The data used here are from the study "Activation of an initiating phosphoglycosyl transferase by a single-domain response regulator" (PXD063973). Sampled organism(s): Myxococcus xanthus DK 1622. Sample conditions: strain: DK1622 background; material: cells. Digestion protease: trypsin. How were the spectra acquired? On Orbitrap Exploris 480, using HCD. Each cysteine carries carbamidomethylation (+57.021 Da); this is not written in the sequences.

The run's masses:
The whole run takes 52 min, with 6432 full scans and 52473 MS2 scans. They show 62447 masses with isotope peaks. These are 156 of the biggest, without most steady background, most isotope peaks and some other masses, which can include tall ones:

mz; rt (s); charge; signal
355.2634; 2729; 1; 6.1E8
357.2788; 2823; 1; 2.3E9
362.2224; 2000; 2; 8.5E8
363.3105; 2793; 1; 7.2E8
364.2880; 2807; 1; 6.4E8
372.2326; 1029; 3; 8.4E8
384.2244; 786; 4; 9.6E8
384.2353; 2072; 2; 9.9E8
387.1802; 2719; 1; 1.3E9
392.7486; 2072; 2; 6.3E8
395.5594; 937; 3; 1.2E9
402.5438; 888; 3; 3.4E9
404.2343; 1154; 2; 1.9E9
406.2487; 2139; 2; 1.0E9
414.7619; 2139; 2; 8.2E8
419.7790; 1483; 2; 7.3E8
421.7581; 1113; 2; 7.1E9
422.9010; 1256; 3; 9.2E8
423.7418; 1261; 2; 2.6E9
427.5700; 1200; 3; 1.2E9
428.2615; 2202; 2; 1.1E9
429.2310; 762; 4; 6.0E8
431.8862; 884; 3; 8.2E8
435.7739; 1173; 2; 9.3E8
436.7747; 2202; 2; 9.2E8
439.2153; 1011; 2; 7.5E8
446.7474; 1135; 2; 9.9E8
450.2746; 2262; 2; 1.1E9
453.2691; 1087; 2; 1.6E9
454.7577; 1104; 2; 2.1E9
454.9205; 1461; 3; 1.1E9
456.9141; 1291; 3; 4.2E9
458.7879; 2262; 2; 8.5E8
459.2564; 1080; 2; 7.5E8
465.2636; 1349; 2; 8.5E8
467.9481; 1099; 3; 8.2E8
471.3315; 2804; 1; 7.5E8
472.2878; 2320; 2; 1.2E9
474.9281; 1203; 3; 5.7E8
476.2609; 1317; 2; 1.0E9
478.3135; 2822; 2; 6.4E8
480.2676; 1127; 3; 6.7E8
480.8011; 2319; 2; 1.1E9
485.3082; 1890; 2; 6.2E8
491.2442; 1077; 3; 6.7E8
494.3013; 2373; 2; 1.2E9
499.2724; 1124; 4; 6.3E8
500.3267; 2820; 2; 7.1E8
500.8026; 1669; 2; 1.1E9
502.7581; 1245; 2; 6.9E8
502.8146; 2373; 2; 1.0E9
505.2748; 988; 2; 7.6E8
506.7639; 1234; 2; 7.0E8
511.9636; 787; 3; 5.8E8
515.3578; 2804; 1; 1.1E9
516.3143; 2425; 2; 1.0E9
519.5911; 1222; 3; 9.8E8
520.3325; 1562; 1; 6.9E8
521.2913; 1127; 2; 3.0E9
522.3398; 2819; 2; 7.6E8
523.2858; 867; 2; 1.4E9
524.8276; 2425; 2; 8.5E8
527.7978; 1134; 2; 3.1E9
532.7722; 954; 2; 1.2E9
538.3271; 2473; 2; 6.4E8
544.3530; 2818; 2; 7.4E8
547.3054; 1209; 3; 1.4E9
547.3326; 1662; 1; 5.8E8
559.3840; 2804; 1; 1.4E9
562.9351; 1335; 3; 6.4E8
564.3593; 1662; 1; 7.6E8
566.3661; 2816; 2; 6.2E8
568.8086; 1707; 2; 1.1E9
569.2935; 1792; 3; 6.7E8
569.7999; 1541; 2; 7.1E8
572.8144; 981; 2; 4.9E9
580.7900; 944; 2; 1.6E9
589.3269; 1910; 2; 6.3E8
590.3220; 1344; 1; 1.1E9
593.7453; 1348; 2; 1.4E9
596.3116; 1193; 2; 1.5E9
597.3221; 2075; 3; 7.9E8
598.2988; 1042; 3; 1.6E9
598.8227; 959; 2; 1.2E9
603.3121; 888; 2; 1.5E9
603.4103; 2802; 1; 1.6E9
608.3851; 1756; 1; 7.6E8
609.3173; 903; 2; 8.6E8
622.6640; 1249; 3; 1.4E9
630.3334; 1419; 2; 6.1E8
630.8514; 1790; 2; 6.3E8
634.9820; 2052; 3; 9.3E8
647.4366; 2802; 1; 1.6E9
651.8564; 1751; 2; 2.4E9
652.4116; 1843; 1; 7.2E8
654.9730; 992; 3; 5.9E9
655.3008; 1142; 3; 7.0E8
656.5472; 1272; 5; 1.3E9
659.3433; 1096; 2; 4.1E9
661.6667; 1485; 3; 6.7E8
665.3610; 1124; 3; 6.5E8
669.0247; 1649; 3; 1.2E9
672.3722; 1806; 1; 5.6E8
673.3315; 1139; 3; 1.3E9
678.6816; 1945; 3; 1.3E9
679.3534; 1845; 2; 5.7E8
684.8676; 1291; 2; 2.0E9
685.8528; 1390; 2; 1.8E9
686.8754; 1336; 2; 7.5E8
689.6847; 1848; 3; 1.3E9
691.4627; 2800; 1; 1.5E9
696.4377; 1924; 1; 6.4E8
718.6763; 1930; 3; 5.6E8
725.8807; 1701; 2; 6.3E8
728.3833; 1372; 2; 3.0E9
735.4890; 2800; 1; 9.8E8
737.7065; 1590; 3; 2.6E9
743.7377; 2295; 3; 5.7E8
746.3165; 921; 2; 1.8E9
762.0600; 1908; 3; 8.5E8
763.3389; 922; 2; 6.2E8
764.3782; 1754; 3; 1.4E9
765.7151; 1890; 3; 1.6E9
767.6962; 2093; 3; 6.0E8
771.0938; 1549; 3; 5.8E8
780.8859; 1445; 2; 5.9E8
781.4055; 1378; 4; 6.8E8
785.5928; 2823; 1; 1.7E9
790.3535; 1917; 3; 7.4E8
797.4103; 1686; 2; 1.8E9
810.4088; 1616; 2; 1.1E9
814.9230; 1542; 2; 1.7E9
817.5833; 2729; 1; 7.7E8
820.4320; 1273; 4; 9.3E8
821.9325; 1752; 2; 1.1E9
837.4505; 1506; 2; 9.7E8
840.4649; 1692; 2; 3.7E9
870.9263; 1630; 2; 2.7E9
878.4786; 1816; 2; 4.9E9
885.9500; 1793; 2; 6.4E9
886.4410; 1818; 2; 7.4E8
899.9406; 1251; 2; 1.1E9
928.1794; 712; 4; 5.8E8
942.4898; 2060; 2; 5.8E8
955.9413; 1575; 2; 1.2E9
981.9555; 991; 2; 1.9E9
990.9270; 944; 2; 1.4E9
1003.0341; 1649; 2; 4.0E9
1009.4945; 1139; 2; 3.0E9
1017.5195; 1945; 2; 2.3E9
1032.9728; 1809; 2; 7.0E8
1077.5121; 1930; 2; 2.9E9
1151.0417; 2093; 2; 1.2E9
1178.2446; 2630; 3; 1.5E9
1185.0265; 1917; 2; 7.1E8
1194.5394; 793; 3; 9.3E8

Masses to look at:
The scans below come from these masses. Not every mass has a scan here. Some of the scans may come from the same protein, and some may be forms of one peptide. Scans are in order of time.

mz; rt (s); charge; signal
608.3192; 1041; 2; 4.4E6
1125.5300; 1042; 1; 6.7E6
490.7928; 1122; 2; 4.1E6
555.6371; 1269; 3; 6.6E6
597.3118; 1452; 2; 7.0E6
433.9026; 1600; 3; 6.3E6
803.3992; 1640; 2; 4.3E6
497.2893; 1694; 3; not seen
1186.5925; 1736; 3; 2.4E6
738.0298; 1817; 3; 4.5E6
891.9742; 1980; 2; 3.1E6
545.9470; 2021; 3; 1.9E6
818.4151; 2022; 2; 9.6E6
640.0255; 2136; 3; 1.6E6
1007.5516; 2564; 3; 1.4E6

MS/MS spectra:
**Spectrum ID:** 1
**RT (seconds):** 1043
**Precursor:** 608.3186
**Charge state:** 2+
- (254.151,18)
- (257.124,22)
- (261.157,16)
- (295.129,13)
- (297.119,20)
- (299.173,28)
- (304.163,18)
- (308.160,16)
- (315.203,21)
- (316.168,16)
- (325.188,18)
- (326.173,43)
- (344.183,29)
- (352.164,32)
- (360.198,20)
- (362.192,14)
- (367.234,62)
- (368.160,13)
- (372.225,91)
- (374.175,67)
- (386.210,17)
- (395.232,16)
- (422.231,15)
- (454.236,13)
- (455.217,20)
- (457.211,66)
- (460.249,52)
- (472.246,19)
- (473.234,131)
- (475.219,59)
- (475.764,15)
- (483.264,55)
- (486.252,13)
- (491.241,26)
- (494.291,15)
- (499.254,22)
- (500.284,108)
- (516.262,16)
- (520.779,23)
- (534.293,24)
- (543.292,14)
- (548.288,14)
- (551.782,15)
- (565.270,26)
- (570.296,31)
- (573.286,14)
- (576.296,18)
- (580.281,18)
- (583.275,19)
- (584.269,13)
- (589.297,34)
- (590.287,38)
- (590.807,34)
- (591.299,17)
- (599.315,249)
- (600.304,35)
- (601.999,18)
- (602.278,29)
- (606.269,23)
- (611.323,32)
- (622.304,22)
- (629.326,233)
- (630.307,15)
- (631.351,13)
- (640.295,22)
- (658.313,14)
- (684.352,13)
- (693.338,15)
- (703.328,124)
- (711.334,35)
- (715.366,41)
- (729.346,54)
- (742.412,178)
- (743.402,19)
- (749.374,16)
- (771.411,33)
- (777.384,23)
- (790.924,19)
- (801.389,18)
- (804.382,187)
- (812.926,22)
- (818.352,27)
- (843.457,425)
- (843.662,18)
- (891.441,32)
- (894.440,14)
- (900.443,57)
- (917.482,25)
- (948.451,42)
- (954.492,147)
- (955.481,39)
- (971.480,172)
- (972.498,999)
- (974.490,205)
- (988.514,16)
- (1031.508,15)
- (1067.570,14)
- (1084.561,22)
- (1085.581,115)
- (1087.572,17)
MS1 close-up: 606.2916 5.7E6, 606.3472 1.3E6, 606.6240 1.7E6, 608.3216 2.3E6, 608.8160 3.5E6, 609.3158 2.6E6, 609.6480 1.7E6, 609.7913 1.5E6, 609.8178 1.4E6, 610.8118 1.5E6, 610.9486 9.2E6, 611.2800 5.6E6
Fragment annotation: 304.163 y2, 460.249 y4, 589.297 y5, 703.328 y6, 804.382 y7, 917.482 y8, 974.490 y9, 1087.572 y10, 299.173 b3, 386.210 y3-NH3, 900.443 y8-NH3, 395.232 b4-NH3, 599.315 precursor-H2O²⁺
Plausible peptides:
* QLGITNEGVER 0.99
Protein: FAD-binding domain protein (MXAN_4302, Q1D4E6)
Probable co-eluting peptide: MIAGQLEPDGGK [z=2] - 261.157 y3, 316.168 b3, 473.234 y5, 602.278 y6, 715.366 y7, 971.480 y10, 1084.561 y11

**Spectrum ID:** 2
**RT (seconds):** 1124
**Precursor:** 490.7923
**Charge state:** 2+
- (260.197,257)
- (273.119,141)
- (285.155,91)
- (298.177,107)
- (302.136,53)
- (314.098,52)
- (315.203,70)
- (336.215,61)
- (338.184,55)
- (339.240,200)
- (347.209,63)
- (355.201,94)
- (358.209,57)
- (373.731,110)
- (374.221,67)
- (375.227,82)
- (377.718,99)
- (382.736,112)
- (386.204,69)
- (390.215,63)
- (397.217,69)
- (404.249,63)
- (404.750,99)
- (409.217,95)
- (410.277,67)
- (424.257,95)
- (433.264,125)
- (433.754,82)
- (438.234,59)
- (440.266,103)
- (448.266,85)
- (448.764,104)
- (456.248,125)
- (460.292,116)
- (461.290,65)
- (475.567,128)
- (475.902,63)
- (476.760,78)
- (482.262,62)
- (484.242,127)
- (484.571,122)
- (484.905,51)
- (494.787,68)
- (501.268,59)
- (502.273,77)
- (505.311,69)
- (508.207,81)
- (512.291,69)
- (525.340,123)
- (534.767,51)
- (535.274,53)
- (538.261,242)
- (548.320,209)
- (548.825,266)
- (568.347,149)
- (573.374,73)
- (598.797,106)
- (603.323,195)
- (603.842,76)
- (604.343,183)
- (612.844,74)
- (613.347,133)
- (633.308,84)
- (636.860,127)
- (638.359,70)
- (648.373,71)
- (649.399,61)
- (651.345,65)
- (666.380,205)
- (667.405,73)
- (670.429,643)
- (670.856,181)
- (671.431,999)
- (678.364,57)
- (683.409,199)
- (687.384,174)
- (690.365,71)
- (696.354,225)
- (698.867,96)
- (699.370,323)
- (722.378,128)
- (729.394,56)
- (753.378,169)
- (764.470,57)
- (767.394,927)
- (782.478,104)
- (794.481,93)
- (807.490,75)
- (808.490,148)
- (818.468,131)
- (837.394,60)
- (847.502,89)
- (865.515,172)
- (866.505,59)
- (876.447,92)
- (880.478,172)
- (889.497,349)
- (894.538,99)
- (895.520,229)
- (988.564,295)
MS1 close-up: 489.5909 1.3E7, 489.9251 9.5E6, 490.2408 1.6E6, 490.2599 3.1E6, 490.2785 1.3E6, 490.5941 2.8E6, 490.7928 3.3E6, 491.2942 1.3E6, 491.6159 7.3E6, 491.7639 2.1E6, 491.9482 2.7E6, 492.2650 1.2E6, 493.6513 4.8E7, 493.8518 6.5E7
Fragment annotation: 315.203 y3, 525.340 y5, 683.409 y7, 782.478 y8, 440.266 y9²⁺, 298.177 b3, 355.201 b4, 456.248 b5, 666.380 b7, 794.481 b8, 865.515 b9, 433.264 b9²⁺, 410.277 y4-H2O, 764.470 y8-H2O, 382.736 y8-H2O²⁺, 438.234 b5-H2O, 648.373 b7-H2O, 847.502 b9-H2O, 424.257 b9-H2O²⁺
Plausible peptides:
* TPVGTPIKAP 0.90
Protein: M23 peptidase domain protein (MXAN_3554, Q1D6H6)

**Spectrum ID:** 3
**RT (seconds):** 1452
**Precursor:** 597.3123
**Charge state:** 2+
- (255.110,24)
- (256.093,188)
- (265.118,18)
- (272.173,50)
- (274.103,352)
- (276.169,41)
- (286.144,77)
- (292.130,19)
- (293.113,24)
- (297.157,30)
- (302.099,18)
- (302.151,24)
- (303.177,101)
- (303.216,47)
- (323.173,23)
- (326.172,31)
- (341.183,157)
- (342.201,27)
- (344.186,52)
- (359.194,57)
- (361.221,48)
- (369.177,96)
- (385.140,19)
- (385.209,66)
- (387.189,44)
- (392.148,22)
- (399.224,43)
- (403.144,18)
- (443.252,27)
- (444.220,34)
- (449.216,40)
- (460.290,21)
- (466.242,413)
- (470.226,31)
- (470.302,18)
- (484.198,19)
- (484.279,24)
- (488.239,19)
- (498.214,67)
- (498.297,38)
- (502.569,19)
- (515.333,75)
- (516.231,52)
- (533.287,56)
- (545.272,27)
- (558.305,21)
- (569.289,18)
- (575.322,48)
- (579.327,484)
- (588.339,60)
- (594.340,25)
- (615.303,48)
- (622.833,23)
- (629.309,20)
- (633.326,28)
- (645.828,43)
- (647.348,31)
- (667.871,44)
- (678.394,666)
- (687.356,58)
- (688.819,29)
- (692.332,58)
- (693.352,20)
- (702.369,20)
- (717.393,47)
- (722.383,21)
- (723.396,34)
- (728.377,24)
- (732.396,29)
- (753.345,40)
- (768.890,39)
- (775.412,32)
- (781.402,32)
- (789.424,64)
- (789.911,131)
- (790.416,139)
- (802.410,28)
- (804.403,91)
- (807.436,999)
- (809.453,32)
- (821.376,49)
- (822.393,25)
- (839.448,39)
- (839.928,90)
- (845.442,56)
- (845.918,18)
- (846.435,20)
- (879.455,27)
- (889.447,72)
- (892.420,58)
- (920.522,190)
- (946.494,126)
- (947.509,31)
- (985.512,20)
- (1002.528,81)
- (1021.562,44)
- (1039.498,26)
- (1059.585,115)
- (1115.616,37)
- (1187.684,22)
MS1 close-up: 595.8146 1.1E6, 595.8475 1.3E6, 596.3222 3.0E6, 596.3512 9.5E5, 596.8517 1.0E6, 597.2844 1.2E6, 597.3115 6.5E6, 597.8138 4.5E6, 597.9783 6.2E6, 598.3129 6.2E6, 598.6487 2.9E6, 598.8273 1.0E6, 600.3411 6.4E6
Fragment annotation: 303.177 y2, 466.242 y3, 579.327 y4, 678.394 y5, 807.436 y6, 920.522 y7, 1021.562 y8, 274.103 b3, 387.189 b4, 516.231 b5, 615.303 b6, 728.377 b7, 449.216 y3-NH3, 789.424 y6-H2O, 790.416 y6-NH3, 256.093 b3-H2O, 369.177 b4-H2O, 359.194 a4, 488.239 a5, 292.130 YQ internal, 342.201 LEV internal, 443.252 TLEV internal
Plausible peptides:
* GDTLEVLYQR 0.99
Protein: M23 peptidase domain protein (MXAN_3554, Q1D6H6)
Probable co-eluting peptide: IAAYEELLNQTQDKR [z=3] - 303.216 y2, 647.348 y5, 775.412 y6, 889.447 y7, 1002.528 y8, 1115.616 y9

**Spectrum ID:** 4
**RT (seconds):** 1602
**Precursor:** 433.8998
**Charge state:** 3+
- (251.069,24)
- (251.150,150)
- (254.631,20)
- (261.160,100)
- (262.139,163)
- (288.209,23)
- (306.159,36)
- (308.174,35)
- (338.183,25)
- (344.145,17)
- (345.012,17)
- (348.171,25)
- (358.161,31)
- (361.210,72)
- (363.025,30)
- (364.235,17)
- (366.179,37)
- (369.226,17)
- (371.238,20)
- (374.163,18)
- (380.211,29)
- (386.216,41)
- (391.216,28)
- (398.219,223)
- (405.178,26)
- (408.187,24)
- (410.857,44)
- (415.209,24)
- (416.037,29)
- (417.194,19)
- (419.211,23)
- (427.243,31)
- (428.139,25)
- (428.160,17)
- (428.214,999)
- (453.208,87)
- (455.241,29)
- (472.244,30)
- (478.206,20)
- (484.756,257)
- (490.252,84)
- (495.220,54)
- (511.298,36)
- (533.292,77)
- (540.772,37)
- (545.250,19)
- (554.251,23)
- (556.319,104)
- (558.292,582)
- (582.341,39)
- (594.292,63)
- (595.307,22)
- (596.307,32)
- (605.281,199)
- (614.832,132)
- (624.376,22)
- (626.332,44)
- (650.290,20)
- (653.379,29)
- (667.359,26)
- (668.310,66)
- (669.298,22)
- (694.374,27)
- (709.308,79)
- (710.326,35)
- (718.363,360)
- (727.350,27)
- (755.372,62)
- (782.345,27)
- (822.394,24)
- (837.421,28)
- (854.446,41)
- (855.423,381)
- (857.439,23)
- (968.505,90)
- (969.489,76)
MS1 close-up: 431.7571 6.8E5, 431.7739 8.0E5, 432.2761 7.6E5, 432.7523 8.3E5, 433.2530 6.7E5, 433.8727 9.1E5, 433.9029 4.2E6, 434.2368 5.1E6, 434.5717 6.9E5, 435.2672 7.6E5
Fragment annotation: 262.139 y2, 361.210 y3, 490.252 y4, 605.281 y5, 718.363 y6, 855.423 y7, 428.214 y7²⁺, 968.505 y8, 484.756 y8²⁺, 558.292 y9²⁺, 614.832 y10²⁺, 582.341 b5, 472.244 y4-H2O, 419.211 y7-H2O²⁺, 251.150 LH internal, 261.160 LF internal, 344.145 DEV internal, 358.161 LDE internal, 364.235 LHL internal, 366.179 HLD internal, 398.219 FLH internal, 495.220 HLDE internal
Plausible peptides:
* ALFLHLDEVDK 0.90
Protein: M23 peptidase domain protein (MXAN_3554, Q1D6H6)

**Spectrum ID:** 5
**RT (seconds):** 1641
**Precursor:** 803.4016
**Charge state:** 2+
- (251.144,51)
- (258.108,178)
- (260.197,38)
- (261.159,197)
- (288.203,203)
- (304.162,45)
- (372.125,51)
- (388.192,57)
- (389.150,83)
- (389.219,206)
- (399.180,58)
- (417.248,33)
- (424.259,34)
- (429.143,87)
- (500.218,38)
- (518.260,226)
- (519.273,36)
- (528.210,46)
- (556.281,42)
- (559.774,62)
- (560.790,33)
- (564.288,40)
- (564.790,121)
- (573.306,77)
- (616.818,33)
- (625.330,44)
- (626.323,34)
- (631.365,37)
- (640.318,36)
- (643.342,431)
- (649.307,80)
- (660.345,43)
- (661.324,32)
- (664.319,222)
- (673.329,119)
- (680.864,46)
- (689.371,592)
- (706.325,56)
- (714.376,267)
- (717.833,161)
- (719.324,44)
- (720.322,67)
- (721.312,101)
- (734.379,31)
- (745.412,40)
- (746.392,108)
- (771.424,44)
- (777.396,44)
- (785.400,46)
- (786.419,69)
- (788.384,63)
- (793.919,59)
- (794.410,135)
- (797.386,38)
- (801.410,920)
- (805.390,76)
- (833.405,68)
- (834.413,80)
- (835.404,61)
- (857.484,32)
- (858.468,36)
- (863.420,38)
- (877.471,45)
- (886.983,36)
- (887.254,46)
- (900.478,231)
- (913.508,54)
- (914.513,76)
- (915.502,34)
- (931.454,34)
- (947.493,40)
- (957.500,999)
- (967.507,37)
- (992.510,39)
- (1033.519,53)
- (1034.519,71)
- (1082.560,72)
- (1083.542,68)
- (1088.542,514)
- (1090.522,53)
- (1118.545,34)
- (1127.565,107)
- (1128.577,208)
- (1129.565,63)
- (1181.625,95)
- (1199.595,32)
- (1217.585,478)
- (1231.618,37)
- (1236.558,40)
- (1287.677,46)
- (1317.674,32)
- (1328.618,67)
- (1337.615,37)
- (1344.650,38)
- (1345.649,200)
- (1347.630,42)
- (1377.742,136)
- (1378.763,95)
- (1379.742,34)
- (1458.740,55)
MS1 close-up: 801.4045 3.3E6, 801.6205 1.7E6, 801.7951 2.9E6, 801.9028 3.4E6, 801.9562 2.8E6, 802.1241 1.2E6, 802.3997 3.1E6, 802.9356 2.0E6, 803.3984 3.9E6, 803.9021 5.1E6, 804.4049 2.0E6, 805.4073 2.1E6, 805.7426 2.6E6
Fragment annotation: 304.162 y2, 417.248 y3, 643.342 y5, 714.376 y6, 801.410 y7, 900.478 y8, 957.500 y9, 1088.542 y10, 1217.585 y11, 1345.649 y12, 673.329 y12²⁺, 1458.740 y13, 261.159 b2, 389.219 b3, 518.260 b4, 649.307 b5, 706.325 b6, 805.390 b7, 625.330 y5-H2O, 626.323 y5-NH3, 1328.618 y12-NH3, 664.319 y12-H2O²⁺, 777.396 a7, 258.108 QE internal, 389.150 QEM internal
Plausible peptides:
* FLQEMGVSAPELER 0.99
Protein: FAD-binding domain protein (MXAN_4302, Q1D4E6)

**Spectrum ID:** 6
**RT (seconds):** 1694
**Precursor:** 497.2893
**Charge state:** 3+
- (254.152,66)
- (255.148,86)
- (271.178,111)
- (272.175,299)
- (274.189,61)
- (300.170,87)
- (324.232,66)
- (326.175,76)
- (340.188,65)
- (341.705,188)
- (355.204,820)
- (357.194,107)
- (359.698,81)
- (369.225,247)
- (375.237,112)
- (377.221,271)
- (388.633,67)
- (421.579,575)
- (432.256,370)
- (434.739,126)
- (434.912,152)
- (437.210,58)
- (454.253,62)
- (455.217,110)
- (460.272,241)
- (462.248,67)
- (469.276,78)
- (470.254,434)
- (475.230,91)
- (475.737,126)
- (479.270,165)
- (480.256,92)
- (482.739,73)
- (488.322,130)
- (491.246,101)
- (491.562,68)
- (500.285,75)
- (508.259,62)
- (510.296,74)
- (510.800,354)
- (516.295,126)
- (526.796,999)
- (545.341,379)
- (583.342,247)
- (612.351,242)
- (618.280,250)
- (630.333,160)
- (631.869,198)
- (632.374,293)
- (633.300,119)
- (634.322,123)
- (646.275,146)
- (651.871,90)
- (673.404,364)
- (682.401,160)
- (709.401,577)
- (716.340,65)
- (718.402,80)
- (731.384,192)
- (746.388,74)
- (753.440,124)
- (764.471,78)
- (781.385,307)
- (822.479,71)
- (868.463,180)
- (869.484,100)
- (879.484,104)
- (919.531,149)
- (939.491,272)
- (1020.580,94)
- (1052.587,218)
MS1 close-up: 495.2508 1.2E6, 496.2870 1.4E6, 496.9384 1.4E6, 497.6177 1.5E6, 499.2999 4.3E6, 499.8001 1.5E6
Fragment annotation: 272.175 y2, 612.351 y5, 709.401 y6, 355.204 y6²⁺, 822.479 y7, 919.531 y8, 460.272 y8²⁺, 1020.580 y9, 510.800 y9²⁺, 357.194 b3, 255.148 y2-NH3, 651.871 y11-NH3²⁺
Plausible peptides:
* GLWITPLPPDKPR 0.99
Protein: FAD-binding domain protein (MXAN_4302, Q1D4E6)

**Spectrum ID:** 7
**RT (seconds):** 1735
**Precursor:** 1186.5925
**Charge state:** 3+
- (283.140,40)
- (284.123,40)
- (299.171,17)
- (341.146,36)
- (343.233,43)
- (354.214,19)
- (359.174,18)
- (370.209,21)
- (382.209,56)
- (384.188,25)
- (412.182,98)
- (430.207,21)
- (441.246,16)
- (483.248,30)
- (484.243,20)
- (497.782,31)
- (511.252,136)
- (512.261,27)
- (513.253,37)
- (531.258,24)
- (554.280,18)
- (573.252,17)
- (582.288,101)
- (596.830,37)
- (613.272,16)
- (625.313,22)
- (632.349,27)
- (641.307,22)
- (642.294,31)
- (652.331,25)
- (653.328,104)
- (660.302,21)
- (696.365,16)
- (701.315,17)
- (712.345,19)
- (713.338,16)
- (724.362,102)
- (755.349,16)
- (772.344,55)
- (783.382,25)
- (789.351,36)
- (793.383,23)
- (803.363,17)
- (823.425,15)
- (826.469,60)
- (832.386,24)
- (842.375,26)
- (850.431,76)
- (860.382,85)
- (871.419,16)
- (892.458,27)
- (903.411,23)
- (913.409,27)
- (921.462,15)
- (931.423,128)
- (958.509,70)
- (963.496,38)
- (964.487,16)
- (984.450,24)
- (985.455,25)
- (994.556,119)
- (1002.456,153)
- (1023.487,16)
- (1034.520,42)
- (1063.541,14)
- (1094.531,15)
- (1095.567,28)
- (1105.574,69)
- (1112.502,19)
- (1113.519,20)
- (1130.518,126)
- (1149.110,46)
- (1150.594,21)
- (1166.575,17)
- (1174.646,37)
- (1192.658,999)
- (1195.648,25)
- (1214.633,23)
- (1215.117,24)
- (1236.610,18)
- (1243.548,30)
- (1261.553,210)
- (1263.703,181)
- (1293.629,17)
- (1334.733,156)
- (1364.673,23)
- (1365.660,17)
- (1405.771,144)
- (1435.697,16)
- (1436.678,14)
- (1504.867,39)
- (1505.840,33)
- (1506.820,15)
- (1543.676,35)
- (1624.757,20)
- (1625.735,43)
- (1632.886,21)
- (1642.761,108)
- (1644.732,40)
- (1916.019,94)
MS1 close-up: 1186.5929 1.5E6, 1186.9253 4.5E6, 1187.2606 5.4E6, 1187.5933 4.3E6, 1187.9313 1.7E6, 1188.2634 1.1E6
Fragment annotation: 343.233 y3, 826.469 y8, 994.556 y10, 497.782 y10²⁺, 1192.658 y12, 596.830 y12²⁺, 1263.703 y13, 632.349 y13²⁺, 1334.733 y14, 1405.771 y15, 1632.886 y18, 1916.019 y21, 958.509 y21²⁺, 1149.110 y25²⁺, 1214.633 y26²⁺, 359.174 b3, 430.207 b4, 531.258 b5, 660.302 b6, 789.351 b7, 860.382 b8, 931.423 b9, 1002.456 b10, 1130.518 b11, 1261.553 b12, 1543.676 b15, 1642.761 b16, 1174.646 y12-H2O, 513.253 b5-H2O, 642.294 b6-H2O, 842.375 b8-H2O, 913.409 b9-H2O, 984.450 b10-H2O, 1112.502 b11-H2O, 1243.548 b12-H2O, 1624.757 b16-H2O, 1625.735 b16-NH3, 832.386 a8, 283.140 PNA internal, 284.123 PDA internal, 299.171 VQA internal, 341.146 PDAG internal, 382.209 PNAV internal, 412.182 PDAGA internal, 484.243 PVATD internal, 511.252 PDAGAV internal, 985.455 b10-H2O+i
Plausible peptides:
* MVQATEEAAAQMPNAVPDAGAVAAAPTPAPVATDPVK 0.99
Protein: M23 peptidase domain protein (MXAN_3554, Q1D6H6)

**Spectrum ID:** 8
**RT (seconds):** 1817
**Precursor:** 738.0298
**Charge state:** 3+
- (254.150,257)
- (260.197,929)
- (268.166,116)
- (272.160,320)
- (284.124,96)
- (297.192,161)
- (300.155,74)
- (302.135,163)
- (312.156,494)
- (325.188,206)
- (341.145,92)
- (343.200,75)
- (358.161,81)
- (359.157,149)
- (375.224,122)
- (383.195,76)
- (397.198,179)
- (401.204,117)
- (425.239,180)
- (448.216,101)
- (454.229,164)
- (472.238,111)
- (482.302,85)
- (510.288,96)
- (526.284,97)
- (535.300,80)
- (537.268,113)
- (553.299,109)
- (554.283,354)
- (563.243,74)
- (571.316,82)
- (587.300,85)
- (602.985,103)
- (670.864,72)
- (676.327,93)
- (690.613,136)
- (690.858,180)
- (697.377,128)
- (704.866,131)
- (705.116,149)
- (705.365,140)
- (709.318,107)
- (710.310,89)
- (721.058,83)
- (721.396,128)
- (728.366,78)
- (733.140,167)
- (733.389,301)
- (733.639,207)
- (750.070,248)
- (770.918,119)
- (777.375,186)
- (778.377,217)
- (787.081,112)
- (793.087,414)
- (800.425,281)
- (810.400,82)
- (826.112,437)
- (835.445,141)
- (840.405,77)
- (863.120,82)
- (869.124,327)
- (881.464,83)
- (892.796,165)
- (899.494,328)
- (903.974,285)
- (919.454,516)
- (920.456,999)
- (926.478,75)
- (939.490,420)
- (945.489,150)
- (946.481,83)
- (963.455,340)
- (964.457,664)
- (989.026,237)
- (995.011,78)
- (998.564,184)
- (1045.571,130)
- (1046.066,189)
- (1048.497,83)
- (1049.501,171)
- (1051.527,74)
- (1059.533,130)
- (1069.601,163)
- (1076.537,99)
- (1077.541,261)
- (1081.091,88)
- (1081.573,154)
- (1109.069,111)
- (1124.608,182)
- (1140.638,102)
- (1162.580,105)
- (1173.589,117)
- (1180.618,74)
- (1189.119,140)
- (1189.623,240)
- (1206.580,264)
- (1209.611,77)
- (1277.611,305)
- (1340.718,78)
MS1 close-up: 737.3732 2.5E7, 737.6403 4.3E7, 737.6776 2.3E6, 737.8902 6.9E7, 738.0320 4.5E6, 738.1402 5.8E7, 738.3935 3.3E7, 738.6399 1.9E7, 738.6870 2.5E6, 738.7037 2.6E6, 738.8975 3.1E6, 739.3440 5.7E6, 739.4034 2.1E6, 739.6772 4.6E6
Fragment annotation: nothing assigned
Plausible peptides: unassigned
A peptide near this m/z would explain some peaks: LGTAEVESALVAHETVAEAAVVGRPDDLK [z=4] - 260.197 y2, 272.160 b3, 343.200 b4, 375.224 y3, 472.238 b5, 587.300 y5, 800.425 y7, 899.494 y8, 998.564 y9, 1069.601 y10, 1140.638 y11, 1340.718 y13

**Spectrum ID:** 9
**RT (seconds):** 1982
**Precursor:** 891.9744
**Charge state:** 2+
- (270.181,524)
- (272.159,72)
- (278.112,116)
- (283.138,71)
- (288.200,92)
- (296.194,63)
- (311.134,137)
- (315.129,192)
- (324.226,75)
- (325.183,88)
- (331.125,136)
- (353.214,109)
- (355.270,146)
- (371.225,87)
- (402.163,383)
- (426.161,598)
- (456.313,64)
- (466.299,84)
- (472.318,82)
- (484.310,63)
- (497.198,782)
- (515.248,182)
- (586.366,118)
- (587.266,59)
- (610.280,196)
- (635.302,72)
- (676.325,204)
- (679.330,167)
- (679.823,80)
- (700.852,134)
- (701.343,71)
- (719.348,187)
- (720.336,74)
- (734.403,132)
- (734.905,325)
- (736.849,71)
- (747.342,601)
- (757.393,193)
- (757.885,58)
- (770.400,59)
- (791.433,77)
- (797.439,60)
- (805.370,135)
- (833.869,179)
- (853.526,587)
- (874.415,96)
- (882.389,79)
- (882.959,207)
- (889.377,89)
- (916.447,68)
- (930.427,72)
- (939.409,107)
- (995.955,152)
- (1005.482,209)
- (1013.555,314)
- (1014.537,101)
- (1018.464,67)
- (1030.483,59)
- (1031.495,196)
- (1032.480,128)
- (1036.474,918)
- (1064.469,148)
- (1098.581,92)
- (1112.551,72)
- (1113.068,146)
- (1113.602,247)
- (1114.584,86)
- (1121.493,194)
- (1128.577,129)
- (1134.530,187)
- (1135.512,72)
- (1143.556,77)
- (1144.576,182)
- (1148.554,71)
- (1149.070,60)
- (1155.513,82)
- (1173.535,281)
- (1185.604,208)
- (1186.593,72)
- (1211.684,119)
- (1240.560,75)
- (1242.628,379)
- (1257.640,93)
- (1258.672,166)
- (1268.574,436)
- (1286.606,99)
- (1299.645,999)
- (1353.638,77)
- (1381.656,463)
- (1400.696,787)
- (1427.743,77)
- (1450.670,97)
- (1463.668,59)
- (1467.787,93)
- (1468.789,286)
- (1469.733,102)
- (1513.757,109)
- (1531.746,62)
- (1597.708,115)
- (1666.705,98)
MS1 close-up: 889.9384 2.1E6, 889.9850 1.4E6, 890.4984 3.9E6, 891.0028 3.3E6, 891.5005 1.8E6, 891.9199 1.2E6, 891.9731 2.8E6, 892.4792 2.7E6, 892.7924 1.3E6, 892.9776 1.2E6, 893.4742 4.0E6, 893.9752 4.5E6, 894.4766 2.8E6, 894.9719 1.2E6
Fragment annotation: 288.200 y2, 472.318 y4, 586.366 y5, 853.526 y8, 1013.555 y9, 1128.577 y10, 1185.604 y11, 1242.628 y12, 1299.645 y13, 1400.696 y14, 700.852 y14²⁺, 1513.757 y15, 757.393 y15²⁺, 270.181 b3, 484.310 b5, 770.400 b9, 930.427 b10, 466.299 b5-H2O, 882.959 precursor-H2O²⁺, 272.159 LTG internal, 371.225 GVLT internal
Plausible peptides:
* LGVLTGGGDCPGLNALIR 0.90
Protein: ATP-dependent 6-phosphofructokinase (pfkA, Q1D577)
Probable co-eluting peptide: KLIELVEESGISELEISEGEESVR [z=3] - 355.270 b3, 676.325 y6, 805.370 y7, 1005.482 y9, 1134.530 y10, 1211.684 b11

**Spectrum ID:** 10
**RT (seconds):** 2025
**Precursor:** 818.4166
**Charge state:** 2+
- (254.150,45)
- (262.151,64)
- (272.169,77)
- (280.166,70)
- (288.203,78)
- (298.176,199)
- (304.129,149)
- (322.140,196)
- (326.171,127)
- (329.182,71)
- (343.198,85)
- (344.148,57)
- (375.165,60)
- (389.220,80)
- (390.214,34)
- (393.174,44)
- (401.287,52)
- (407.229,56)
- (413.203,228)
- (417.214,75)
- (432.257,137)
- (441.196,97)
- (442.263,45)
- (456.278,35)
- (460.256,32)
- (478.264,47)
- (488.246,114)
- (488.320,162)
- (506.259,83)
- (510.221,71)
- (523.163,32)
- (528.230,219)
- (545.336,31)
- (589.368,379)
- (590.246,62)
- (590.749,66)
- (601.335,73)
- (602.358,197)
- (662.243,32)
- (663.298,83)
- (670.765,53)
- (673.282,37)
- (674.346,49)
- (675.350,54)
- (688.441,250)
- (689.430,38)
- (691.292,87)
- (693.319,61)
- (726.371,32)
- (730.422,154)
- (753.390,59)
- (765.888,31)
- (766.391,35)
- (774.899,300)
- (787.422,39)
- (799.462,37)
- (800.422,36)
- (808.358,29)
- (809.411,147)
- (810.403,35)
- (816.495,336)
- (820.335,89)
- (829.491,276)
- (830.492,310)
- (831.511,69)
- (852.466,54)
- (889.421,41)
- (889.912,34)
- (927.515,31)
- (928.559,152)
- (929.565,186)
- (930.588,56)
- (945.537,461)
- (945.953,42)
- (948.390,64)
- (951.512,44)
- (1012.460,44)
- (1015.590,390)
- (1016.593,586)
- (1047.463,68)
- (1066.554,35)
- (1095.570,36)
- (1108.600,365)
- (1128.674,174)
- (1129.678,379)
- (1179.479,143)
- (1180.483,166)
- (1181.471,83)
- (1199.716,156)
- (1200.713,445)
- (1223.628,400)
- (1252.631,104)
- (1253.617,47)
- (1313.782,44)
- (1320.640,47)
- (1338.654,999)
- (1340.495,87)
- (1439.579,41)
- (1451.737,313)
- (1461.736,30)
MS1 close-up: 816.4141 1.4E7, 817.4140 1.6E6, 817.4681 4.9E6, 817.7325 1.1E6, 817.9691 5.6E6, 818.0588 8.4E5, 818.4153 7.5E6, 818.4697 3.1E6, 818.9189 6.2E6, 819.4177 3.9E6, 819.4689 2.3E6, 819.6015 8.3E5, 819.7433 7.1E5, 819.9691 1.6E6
Fragment annotation: 288.203 y2, 401.287 y3, 488.320 y4, 589.368 y5, 688.441 y6, 816.495 y7, 945.537 y8, 1108.600 y9, 1223.628 y10, 1338.654 y11, 1451.737 y12, 726.371 y12²⁺, 774.899 y13²⁺, 298.176 b3, 413.203 b4, 528.230 b5, 691.292 b6, 820.335 b7, 948.390 b8, 1047.463 b9, 799.462 y7-NH3, 1320.640 y11-H2O, 765.888 y13-H2O²⁺, 766.391 y13-NH3²⁺, 280.166 b3-H2O, 510.221 b5-H2O, 673.282 b6-H2O, 663.298 a6, 809.411 precursor-H2O²⁺, 326.171 PID internal, 329.182 QVT internal, 344.148 IDD internal, 441.196 PIDD internal, 523.163 DDYE internal
Plausible peptides:
* SPIDDYEQVTSLLR 0.99
Protein: M23 peptidase domain protein (MXAN_3554, Q1D6H6)
Probable co-eluting peptide: YGTIALSVVQGIGISR [z=2] - 262.151 y2, 322.140 b3, 432.257 y4, 506.259 b5, 602.358 y6, 730.422 y7, 829.491 y8, 928.559 y9, 1015.590 y10, 1128.674 y11, 1199.716 y12

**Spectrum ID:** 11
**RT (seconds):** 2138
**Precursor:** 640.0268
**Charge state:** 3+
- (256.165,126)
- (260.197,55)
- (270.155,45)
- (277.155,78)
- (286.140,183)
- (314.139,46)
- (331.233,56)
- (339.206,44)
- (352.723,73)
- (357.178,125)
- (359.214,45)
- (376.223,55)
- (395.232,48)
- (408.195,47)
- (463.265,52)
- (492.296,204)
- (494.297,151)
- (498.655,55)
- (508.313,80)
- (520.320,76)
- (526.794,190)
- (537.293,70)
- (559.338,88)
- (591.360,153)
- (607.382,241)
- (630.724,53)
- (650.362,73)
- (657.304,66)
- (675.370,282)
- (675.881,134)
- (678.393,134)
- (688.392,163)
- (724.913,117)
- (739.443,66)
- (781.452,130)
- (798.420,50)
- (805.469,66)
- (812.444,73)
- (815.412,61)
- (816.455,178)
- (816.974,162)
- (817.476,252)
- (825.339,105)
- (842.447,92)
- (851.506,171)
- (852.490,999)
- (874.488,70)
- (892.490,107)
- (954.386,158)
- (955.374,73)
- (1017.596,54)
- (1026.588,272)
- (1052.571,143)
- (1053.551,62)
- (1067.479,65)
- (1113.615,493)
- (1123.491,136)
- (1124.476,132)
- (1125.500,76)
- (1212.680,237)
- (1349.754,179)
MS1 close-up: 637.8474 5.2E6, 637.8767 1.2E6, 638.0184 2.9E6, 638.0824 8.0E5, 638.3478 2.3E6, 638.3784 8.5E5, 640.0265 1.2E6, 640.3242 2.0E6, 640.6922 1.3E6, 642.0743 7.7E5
Fragment annotation: 260.197 y2, 331.233 y3, 559.338 y5, 688.392 y6, 816.455 y7, 1026.588 y9, 1113.615 y10, 1212.680 y11, 1349.754 y12, 675.370 y12²⁺, 724.913 y13²⁺, 781.452 y14²⁺, 816.974 y15²⁺, 852.490 y16²⁺, 286.140 b3, 357.178 b4, 805.469 b8, 892.490 b9, 798.420 y7-H2O, 874.488 b9-H2O, 256.165 AAI internal, 339.206 PLQ internal, 817.476 y15²⁺+i
Plausible peptides:
* DVAAIVHVSPLQELDALK 0.99
Protein: PatA-like N-terminal domain-containing protein (MXAN_3211, Q1D7G1)

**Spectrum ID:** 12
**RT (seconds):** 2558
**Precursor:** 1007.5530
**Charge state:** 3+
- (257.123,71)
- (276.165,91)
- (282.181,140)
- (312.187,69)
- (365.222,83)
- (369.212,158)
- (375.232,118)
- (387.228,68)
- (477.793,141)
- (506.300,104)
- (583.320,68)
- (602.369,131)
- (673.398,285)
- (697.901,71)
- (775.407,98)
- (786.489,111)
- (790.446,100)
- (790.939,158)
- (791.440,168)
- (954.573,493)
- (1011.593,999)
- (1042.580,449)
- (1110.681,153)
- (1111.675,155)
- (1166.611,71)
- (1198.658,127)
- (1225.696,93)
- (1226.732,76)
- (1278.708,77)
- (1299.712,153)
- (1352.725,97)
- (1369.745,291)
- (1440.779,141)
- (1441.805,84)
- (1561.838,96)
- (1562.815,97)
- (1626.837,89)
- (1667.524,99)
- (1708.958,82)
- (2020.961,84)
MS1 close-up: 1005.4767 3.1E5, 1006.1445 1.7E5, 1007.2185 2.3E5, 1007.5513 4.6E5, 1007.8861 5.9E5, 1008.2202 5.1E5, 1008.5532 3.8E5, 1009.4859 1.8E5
Fragment annotation: 276.165 y2, 375.232 y3, 602.369 y5, 673.398 y6, 786.489 y7, 954.573 y9, 477.793 y9²⁺, 1011.593 y10, 506.300 y10²⁺, 1110.681 y11, 1225.696 y12, 1369.745 y14, 1440.779 y15, 387.228 b4, 1352.725 y14-NH3, 1166.611 y24-NH3²⁺, 282.181 b3-H2O, 369.212 b4-H2O, 1278.708 b13-NH3, 1561.838 b16-H2O, 1562.815 b16-NH3, 257.123 NAA internal, 1111.675 y11+i
Plausible peptides:
* ISVSINGPLETALVNAAGSDVGPALAQVVTR picked at isotope +1 0.75
* ISVSINGPLETALVN[Deamidated]AAGSDVGPALAQVVTR 0.05
* ISVSIN[Deamidated]GPLETALVNAAGSDVGPALAQVVTR 0.05
The extra dalton could be deamidation or an isotope peak.
Protein: M23 peptidase domain protein (MXAN_3554, Q1D6H6)

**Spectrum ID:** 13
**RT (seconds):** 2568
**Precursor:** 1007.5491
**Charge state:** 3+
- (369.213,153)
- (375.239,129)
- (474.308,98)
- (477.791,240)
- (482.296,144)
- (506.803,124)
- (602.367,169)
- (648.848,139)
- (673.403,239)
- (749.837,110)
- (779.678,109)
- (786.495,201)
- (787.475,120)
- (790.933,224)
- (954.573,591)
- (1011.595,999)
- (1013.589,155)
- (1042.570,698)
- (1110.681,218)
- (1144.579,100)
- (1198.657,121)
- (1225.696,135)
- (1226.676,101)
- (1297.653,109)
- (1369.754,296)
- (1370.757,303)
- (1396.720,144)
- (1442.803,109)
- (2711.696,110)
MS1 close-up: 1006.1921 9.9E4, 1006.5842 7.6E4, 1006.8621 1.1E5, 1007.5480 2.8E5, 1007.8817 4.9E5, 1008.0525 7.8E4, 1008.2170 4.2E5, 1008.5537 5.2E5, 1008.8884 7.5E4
Fragment annotation: 375.239 y3, 474.308 y4, 602.367 y5, 673.403 y6, 786.495 y7, 954.573 y9, 477.791 y9²⁺, 1011.595 y10, 1110.681 y11, 1225.696 y12, 1369.754 y14, 369.213 b4-H2O, 482.296 b5-H2O, 1370.757 y14+i
Plausible peptides:
* ISVSIN[Deamidated]GPLETALVNAAGSDVGPALAQVVTR 0.80
* ISVSINGPLETALVN[Deamidated]AAGSDVGPALAQVVTR 0.10
Protein: M23 peptidase domain protein (MXAN_3554, Q1D6H6)

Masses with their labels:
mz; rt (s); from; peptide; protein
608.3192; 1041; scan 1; QLGITNEGVER; FAD-binding domain protein (Q1D4E6)
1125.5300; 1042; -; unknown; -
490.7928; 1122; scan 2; TPVGTPIKAP; M23 peptidase domain protein (Q1D6H6)
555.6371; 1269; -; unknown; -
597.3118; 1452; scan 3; GDTLEVLYQR; M23 peptidase domain protein (Q1D6H6)
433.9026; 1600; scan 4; ALFLHLDEVDK; M23 peptidase domain protein (Q1D6H6)
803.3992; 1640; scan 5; FLQEMGVSAPELER; FAD-binding domain protein (Q1D4E6)
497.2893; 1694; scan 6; GLWITPLPPDKPR; FAD-binding domain protein (Q1D4E6)
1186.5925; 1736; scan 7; MVQATEEAAAQMPNAVPDAGAVAAAPTPAPVATDPVK; M23 peptidase domain protein (Q1D6H6)
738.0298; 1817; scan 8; unknown; -
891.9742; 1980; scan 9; LGVLTGGGDCPGLNALIR; pfkA
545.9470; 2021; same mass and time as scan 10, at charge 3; SPIDDYEQVTSLLR; M23 peptidase domain protein (Q1D6H6)
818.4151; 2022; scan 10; SPIDDYEQVTSLLR; M23 peptidase domain protein (Q1D6H6)
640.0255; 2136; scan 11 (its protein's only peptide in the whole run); DVAAIVHVSPLQELDALK; PatA-like N-terminal domain-containing protein (Q1D7G1) (rests on one peptide)
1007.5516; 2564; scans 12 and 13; ISVSIN[Deamidated]GPLETALVNAAGSDVGPALAQVVTR (uncertain); M23 peptidase domain protein (Q1D6H6)

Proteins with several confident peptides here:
- Scans 1, 5 and 6: 3 peptides of FAD-binding domain protein (MXAN_4302, Q1D4E6). These scans cover residues 221-233, 578-588 and 704-717 of its 847 residues.
- Scans 2, 3, 4, 7, 10, 12 and 13: 6 peptides of M23 peptidase domain protein (MXAN_3554, Q1D6H6). These scans cover residues 84-120, 127-157, 172-181, 233-246, 258-267 and 298-308 of its 388 residues.